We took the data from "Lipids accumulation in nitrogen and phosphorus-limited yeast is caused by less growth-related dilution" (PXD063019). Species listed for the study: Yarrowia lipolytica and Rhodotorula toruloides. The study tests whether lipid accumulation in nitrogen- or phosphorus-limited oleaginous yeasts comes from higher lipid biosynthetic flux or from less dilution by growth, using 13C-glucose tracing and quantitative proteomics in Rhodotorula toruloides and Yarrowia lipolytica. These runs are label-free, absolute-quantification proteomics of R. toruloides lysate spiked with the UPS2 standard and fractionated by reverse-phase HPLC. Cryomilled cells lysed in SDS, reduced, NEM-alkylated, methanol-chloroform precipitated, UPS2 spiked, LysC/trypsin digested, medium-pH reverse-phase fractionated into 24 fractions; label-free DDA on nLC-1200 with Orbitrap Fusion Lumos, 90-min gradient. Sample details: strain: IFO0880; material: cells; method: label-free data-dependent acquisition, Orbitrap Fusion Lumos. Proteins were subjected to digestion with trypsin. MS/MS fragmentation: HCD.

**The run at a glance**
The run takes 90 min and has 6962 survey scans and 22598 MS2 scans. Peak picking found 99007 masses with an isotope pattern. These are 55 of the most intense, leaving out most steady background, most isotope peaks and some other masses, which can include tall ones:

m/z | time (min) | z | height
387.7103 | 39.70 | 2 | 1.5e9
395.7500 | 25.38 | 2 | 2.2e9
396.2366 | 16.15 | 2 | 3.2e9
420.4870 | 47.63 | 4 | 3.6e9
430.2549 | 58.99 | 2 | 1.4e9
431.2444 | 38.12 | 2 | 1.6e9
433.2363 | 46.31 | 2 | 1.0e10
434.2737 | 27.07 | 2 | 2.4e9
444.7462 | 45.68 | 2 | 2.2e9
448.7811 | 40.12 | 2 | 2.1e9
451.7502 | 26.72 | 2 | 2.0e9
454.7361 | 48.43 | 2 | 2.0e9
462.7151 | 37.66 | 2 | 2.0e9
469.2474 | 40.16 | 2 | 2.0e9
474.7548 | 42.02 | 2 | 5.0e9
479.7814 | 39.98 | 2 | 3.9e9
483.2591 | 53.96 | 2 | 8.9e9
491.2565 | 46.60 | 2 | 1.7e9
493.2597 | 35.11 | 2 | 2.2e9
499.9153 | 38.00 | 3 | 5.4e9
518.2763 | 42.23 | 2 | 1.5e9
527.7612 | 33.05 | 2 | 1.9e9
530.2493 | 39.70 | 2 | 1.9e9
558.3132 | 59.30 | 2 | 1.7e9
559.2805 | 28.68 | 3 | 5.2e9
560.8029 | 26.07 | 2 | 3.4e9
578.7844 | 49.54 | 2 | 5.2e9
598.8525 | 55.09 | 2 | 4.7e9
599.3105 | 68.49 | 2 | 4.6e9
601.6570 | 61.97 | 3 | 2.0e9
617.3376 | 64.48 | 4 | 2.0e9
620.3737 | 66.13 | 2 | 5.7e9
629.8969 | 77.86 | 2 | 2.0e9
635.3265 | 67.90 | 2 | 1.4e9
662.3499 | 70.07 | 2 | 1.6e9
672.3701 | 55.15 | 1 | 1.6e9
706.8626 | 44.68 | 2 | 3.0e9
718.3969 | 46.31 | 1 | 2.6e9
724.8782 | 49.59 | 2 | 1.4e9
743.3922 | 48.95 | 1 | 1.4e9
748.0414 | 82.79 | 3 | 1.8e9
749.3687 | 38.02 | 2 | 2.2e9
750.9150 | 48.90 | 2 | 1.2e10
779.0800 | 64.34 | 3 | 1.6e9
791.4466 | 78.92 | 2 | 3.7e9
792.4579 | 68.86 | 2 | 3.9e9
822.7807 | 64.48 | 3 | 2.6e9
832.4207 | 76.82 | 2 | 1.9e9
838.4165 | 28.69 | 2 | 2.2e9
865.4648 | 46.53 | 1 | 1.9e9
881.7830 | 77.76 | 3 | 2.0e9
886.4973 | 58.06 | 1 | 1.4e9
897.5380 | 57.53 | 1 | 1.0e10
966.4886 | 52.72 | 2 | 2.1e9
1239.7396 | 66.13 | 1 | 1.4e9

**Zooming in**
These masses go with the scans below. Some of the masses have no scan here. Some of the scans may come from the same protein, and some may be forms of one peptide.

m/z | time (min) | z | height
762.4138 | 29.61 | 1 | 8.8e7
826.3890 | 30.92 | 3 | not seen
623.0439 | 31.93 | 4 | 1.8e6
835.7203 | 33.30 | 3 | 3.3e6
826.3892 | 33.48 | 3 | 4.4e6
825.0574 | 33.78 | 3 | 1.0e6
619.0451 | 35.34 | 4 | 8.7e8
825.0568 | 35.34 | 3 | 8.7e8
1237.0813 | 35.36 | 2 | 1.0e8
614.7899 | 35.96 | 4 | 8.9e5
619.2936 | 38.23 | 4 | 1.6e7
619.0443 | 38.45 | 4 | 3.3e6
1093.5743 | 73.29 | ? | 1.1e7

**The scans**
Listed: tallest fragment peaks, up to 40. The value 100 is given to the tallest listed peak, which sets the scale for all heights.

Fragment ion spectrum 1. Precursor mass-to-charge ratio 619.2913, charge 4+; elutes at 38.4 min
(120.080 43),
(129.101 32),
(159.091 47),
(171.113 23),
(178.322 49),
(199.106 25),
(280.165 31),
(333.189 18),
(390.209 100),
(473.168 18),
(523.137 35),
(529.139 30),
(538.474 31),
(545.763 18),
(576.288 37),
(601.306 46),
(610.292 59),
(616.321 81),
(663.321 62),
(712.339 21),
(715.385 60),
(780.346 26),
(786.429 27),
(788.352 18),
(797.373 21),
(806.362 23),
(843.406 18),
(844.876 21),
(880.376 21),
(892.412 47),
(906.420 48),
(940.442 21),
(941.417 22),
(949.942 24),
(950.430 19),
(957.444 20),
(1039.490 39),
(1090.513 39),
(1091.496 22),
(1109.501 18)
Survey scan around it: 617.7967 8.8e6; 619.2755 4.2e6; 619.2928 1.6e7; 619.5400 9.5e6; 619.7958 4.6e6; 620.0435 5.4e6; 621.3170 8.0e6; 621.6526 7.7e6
Marked peaks:
159.091 → immonium W
171.113 → int. AV
333.189 → y3
390.209 → y4
576.288 → y5
616.321 → b5
663.321 → y6
712.339 → b13^2+
715.385 → b6
780.346 → y15^2+
786.429 → b7
797.373 → b15-H2O^2+
844.876 → y16^2+
880.376 → y17^2+
906.420 → b17^2+
941.417 → b18-NH3^2+
949.942 → b18^2+
950.430 → y9
Proposed sequence: RQPYAVAEN[+0.9840]AGHQTSAESWGTGR (favoured, 65%); alternatively RQPYAVAENAGHQ[+0.9840]TSAESWGTGR (outside chance, 20%)
Source protein: RHTO0S09e01420g1_1 (RHTO0S_09e01420g, A0A061B336)

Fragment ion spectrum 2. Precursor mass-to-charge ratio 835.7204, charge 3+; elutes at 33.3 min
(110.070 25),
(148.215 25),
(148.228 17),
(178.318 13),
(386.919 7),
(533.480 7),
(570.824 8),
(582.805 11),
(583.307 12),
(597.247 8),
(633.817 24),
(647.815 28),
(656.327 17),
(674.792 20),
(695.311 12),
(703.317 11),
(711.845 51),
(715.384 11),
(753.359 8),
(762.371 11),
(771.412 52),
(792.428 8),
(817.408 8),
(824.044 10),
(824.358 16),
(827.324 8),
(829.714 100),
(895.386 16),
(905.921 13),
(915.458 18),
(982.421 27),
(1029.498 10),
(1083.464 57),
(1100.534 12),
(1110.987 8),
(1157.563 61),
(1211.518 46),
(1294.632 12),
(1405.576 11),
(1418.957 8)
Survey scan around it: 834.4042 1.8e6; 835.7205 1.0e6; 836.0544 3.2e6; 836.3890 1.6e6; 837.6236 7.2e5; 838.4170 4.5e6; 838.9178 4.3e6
Marked peaks:
110.070 → immonium H
597.247 → y11-H2O^2+
647.815 → b12^2+
674.792 → y12^2+
695.311 → y6
703.317 → y13^2+
711.845 → b13^2+
715.384 → b6
753.359 → b14-H2O^2+
762.371 → b14^2+
824.358 → y7
829.714 → p-H2O^3+
895.386 → y8
905.921 → b17^2+
915.458 → b8
982.421 → y9
1029.498 → b9
1083.464 → y10
1100.534 → b10
1110.987 → y21^2+
1157.563 → b11
1211.518 → y11
1294.632 → b12
1405.576 → y13
Proposed sequence: RQPYAVAENAGHQTSAESW[+31.9898]GTGR (favoured, 80%)
Source protein: RHTO0S09e01420g1_1 (RHTO0S_09e01420g, A0A061B336), if the peptide is right

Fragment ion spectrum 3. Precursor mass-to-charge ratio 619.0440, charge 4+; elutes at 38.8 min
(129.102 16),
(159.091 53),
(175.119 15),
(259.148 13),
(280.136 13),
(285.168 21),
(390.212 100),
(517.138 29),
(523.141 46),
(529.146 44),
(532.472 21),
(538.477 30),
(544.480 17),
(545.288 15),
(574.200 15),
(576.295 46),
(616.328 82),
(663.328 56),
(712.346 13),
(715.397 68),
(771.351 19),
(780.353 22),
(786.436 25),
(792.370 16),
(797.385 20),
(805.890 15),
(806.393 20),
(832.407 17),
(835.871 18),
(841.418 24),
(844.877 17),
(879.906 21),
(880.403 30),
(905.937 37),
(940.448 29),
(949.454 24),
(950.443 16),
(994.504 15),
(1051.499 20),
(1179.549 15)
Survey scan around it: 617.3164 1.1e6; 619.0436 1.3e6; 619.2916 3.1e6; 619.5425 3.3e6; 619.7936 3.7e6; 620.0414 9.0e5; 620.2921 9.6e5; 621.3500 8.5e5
Marked peaks:
159.091 → immonium W
175.119 → y1
280.136 → y5-NH3^2+
285.168 → b2
390.212 → y4
545.288 → b4
576.295 → y5
616.328 → b5
663.328 → y6
715.397 → b6
771.351 → y15-NH3^2+
786.436 → b7
792.370 → y7
797.385 → b15-NH3^2+
805.890 → b15^2+
806.393 → b15^2+ isotope
832.407 → b16-H2O^2+
835.871 → y16-NH3^2+
841.418 → b16^2+
879.906 → y17^2+
880.403 → y17^2+ isotope
905.937 → b17^2+
940.448 → b18-H2O^2+
949.454 → b18^2+
950.443 → y9
1051.499 → y10
1179.549 → y11
Proposed sequence: RQPYAVAENAGHQTSAESWGTGR (secure, 99%)
Source protein: RHTO0S09e01420g1_1 (RHTO0S_09e01420g, A0A061B336)

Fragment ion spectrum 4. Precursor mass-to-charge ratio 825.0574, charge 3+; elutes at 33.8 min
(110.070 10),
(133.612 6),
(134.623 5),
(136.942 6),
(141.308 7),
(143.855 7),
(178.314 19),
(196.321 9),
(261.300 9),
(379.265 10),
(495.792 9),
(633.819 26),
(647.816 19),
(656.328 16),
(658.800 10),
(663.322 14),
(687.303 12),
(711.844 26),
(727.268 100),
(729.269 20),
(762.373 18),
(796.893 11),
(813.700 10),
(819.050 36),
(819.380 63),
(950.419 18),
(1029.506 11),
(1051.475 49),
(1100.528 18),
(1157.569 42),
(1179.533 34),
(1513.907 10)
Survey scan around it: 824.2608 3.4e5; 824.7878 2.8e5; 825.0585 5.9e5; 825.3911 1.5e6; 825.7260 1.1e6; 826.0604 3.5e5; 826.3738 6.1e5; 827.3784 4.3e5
The same neutral mass as scan 3, at another charge, but 5 min earlier. Shared peaks include that scan's y6, y10 and y11.
Marked peaks:
110.070 → immonium H
647.816 → b12^2+
658.800 → y12^2+
663.322 → y6
687.303 → y13^2+
711.844 → b13^2+
762.373 → b14^2+
796.893 → b15-H2O^2+
819.050 → p-H2O^3+
819.380 → p-NH3^3+
950.419 → y9
1029.506 → b9
1051.475 → y10
1100.528 → b10
1157.569 → b11
1179.533 → y11
Proposed sequence: RQPYAVAENAGHQTSAESWGTGR (probable, 90%)
Source protein: RHTO0S09e01420g1_1 (RHTO0S_09e01420g, A0A061B336)

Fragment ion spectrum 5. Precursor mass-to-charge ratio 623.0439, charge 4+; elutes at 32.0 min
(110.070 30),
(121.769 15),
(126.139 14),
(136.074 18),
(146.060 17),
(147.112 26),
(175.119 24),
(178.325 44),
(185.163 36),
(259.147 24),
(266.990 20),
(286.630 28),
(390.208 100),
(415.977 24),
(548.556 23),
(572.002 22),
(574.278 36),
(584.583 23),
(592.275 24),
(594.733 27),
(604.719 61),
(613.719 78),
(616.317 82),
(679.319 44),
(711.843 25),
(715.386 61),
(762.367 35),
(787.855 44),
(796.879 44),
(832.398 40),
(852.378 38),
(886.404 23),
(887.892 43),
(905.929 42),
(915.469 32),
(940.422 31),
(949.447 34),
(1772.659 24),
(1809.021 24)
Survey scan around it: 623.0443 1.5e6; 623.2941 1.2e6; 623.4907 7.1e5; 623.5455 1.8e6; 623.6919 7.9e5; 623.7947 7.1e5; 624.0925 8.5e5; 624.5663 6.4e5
Marked peaks:
110.070 → immonium H
136.074 → immonium Y
175.119 → y1
390.208 → y4
574.278 → y5-H2O
592.275 → y5
616.317 → b5
679.319 → y6
711.843 → b13^2+
715.386 → b6
762.367 → b14^2+
787.855 → y15^2+
796.879 → b15-H2O^2+
832.398 → b16-H2O^2+
852.378 → y16^2+
887.892 → y17^2+
905.929 → b17^2+
915.469 → b8
940.422 → b18-H2O^2+
949.447 → b18^2+
Proposed sequence: RQPYAVAENAGHQTSAESW[+15.9949]GTGR (uncertain, 40%)
Source protein: RHTO0S09e01420g1_1 (RHTO0S_09e01420g, A0A061B336), if the peptide is right

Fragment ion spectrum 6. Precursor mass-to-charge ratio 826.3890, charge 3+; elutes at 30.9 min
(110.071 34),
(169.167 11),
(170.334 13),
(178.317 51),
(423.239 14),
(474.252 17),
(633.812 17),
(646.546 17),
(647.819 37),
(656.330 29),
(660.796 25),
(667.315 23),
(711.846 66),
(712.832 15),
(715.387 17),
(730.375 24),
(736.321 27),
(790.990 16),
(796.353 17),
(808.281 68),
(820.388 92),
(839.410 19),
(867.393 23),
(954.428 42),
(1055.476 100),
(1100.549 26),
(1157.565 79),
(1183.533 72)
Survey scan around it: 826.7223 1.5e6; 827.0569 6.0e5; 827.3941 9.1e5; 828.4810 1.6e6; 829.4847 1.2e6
Marked peaks:
110.071 → immonium H
647.819 → b12^2+
660.796 → y12^2+
667.315 → y6
711.846 → b13^2+
715.387 → b6
796.353 → y7
820.388 → p-H2O^3+
867.393 → y8
954.428 → y9
1055.476 → y10
1100.549 → b10
1157.565 → b11
1183.533 → y11
Proposed sequence: RQPYAVAENAGHQTSAESW[+3.9949]GTGR (outside chance, 35%)
Source protein: RHTO0S09e01420g1_1 (RHTO0S_09e01420g, A0A061B336), if the peptide is right

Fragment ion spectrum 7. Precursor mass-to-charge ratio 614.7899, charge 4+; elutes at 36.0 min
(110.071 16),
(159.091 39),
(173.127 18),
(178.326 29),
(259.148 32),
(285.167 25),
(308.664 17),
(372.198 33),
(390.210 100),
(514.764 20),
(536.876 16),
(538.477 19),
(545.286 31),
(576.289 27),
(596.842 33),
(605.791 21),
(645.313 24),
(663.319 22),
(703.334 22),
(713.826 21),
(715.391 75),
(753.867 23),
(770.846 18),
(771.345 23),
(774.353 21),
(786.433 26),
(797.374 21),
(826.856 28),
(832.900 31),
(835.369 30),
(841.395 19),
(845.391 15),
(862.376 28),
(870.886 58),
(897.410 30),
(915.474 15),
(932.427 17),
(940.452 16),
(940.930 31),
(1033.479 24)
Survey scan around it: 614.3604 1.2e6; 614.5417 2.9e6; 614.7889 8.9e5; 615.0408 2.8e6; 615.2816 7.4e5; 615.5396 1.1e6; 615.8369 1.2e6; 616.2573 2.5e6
Marked peaks:
110.071 → immonium H
159.091 → immonium W
285.167 → b2
308.664 → b5^2+
372.198 → y4-H2O
390.210 → y4
545.286 → b4
576.289 → y5
645.313 → y6-H2O
663.319 → y6
703.334 → b13^2+
713.826 → y14-H2O^2+
715.391 → b6
753.867 → b14^2+
771.345 → y15^2+
774.353 → y7-H2O
786.433 → b7
797.374 → b15^2+
826.856 → y16-H2O^2+
832.900 → b16^2+
845.391 → y8-H2O
862.376 → y17-H2O^2+
897.410 → b17^2+
915.474 → b8
932.427 → y9-H2O
940.930 → b18^2+
1033.479 → y10-H2O
Proposed sequence: RQPYAVAEN[-17.0265]AGHQTSAESWGTGR (uncertain, 40%); alternatively RQPYAVAENAGHQ[-17.0265]TSAESWGTGR (outside chance, 30%)
Source protein: RHTO0S09e01420g1_1 (RHTO0S_09e01420g, A0A061B336), if the peptide is right

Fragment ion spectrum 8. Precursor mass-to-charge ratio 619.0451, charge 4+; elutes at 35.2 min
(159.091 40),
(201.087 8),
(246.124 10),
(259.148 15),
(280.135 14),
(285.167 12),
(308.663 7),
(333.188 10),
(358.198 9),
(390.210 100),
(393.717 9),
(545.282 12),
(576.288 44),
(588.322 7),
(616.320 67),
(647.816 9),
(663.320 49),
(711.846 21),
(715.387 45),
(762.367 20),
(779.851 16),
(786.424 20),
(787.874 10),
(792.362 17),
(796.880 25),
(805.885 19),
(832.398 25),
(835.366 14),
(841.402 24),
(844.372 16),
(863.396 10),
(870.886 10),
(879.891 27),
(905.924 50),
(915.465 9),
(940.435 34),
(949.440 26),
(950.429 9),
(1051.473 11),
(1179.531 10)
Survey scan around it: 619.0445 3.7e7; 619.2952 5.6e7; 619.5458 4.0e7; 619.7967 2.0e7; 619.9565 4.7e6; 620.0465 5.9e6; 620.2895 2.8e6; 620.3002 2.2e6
Same neutral mass as scan 4, in a different charge state. Recurring here: that scan's b12^2+, b13^2+, b14^2+, y6, y9, y10 and y11.
Marked peaks:
159.091 → immonium W
201.087 → int. AE
280.135 → y5-NH3^2+
285.167 → b2
308.663 → b5^2+
333.188 → y3
358.198 → b6^2+
390.210 → y4
393.717 → b7^2+
545.282 → b4
576.288 → y5
588.322 → a5
616.320 → b5
647.816 → b12^2+
663.320 → y6
711.846 → b13^2+
715.387 → b6
762.367 → b14^2+
779.851 → y15^2+
786.424 → b7
792.362 → y7
796.880 → b15-H2O^2+
805.885 → b15^2+
832.398 → b16-H2O^2+
835.366 → y16-H2O^2+
841.402 → b16^2+
844.372 → y16^2+
863.396 → y8
870.886 → y17-H2O^2+
879.891 → y17^2+
905.924 → b17^2+
915.465 → b8
940.435 → b18-H2O^2+
949.440 → b18^2+
950.429 → y9
1051.473 → y10
1179.531 → y11
Proposed sequence: RQPYAVAENAGHQTSAESWGTGR (secure, 99%)
Source protein: RHTO0S09e01420g1_1 (RHTO0S_09e01420g, A0A061B336)

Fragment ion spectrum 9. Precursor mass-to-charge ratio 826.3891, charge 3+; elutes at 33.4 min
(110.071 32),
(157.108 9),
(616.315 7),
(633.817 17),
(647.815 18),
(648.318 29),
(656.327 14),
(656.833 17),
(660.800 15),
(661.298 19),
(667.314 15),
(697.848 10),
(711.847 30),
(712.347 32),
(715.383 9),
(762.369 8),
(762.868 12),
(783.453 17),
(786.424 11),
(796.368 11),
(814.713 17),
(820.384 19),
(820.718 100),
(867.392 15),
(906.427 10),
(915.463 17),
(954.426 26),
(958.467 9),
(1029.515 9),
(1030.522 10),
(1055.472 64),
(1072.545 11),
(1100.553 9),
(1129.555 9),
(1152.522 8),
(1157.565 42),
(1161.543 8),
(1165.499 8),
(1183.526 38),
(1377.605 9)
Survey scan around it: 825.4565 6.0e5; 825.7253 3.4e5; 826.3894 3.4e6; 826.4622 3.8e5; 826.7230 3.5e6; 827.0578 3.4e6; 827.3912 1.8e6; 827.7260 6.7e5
Against scan 8, this peptide measures about 3.99 Da heavier. Shared peaks include scan 8's b5, b6, b7, b8, b12^2+, b13^2+ and b14^2+. Moved by the same mass: that scan's y6 to 667.314, y7 to 796.368, y8 to 867.392, y9 to 954.426, y10 to 1055.472.
Marked peaks:
110.071 → immonium H
157.108 → y1-H2O
616.315 → b5
647.815 → b12^2+
648.318 → b12^2+ isotope
660.800 → y12^2+
661.298 → y12^2+ isotope
667.314 → y6
711.847 → b13^2+
712.347 → b13^2+ isotope
715.383 → b6
762.369 → b14^2+
762.868 → b14^2+ isotope
786.424 → b7
796.368 → y7
820.384 → p-H2O^3+
820.718 → p-NH3^3+
867.392 → y8
915.463 → b8
954.426 → y9
1029.515 → b9
1030.522 → b9 isotope
1055.472 → y10
1072.545 → a10
1100.553 → b10
1152.522 → y22-NH3^2+
1157.565 → b11
1183.526 → y11
1377.605 → y13
Proposed sequence: RQPYAVAENAGHQTSAESW[+3.9949]GTGR (favoured, 80%)
Source protein: RHTO0S09e01420g1_1 (RHTO0S_09e01420g, A0A061B336), if the peptide is right

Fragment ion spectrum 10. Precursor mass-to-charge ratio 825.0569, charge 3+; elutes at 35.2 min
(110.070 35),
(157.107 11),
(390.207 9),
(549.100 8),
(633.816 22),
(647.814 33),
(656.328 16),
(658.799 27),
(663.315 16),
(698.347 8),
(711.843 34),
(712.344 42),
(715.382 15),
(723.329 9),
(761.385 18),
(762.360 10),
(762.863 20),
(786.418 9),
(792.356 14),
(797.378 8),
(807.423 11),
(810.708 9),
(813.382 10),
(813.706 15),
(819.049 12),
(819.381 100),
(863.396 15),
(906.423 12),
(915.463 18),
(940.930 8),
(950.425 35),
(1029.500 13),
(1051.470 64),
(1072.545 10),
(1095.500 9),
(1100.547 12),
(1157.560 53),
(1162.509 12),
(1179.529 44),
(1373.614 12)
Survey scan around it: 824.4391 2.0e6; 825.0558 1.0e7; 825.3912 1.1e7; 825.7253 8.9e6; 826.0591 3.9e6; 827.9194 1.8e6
The same precursor as scan 4. Recurring here: scan 4's b12^2+, b13^2+, b14^2+, y6, y9, y10, y11 and y12^2+.
Marked peaks:
110.070 → immonium H
157.107 → y1-H2O
390.207 → y4
647.814 → b12^2+
658.799 → y12^2+
663.315 → y6
711.843 → b13^2+
712.344 → b13^2+ isotope
715.382 → b6
762.360 → b14^2+
786.418 → b7
792.356 → y7
819.049 → p-H2O^3+
819.381 → p-NH3^3+
863.396 → y8
915.463 → b8
940.930 → b18-NH3^2+
950.425 → y9
1029.500 → b9
1051.470 → y10
1072.545 → a10
1100.547 → b10
1157.560 → b11
1162.509 → y11-NH3
1179.529 → y11
1373.614 → y13
Proposed sequence: RQPYAVAENAGHQTSAESWGTGR (secure, 99%)
Source protein: RHTO0S09e01420g1_1 (RHTO0S_09e01420g, A0A061B336)

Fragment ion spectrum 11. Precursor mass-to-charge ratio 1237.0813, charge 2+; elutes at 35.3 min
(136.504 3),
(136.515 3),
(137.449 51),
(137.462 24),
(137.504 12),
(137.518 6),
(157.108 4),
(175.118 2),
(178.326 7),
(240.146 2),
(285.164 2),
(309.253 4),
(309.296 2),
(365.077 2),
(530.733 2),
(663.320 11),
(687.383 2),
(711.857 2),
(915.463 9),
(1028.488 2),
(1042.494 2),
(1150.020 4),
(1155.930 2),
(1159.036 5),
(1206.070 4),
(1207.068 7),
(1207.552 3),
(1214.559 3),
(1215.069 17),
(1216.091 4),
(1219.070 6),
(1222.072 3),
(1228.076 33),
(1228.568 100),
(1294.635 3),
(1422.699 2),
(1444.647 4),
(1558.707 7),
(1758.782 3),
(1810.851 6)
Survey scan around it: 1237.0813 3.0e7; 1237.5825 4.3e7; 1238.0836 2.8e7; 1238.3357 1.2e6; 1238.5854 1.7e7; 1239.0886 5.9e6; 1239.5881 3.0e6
The same neutral mass as scan 10, at another charge and at about the same time. The peaks in common include that scan's b8, b13^2+ and y6.
Marked peaks:
157.108 → y1-H2O
175.118 → y1
285.164 → b2
663.320 → y6
711.857 → b13^2+
915.463 → b8
1042.494 → b19^2+
1150.020 → b22^2+
1159.036 → y22^2+
1228.076 → p-H2O^2+
1228.568 → p-NH3^2+
1294.635 → b12
1422.699 → b13
1444.647 → y14
1558.707 → y15
1758.782 → y17
1810.851 → b17
Proposed sequence: RQPYAVAENAGHQTSAESWGTGR (probable, 90%)
Source protein: RHTO0S09e01420g1_1 (RHTO0S_09e01420g, A0A061B336)

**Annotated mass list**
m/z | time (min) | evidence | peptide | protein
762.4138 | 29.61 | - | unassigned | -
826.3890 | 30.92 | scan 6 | RQPYAVAENAGHQTSAESW[+3.9949]GTGR (only a guess) | RHTO0S09e01420g1_1 (A0A061B336), if the peptide is right
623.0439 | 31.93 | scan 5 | RQPYAVAENAGHQTSAESW[+15.9949]GTGR (only a guess) | RHTO0S09e01420g1_1 (A0A061B336), if the peptide is right
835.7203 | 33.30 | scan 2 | RQPYAVAENAGHQTSAESW[+31.9898]GTGR (uncertain) | RHTO0S09e01420g1_1 (A0A061B336), if the peptide is right
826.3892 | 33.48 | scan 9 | RQPYAVAENAGHQTSAESW[+3.9949]GTGR (uncertain) | RHTO0S09e01420g1_1 (A0A061B336), if the peptide is right
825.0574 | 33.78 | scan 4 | RQPYAVAENAGHQTSAESWGTGR | RHTO0S09e01420g1_1 (A0A061B336)
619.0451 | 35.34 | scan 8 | RQPYAVAENAGHQTSAESWGTGR | RHTO0S09e01420g1_1 (A0A061B336)
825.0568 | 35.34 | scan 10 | RQPYAVAENAGHQTSAESWGTGR | RHTO0S09e01420g1_1 (A0A061B336)
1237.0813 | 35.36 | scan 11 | RQPYAVAENAGHQTSAESWGTGR | RHTO0S09e01420g1_1 (A0A061B336)
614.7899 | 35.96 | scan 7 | RQPYAVAEN[-17.0265]AGHQTSAESWGTGR (only a guess) | RHTO0S09e01420g1_1 (A0A061B336), if the peptide is right
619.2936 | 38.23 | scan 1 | RQPYAVAEN[+0.9840]AGHQTSAESWGTGR (site uncertain) | RHTO0S09e01420g1_1 (A0A061B336)
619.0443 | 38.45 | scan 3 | RQPYAVAENAGHQTSAESWGTGR | RHTO0S09e01420g1_1 (A0A061B336)
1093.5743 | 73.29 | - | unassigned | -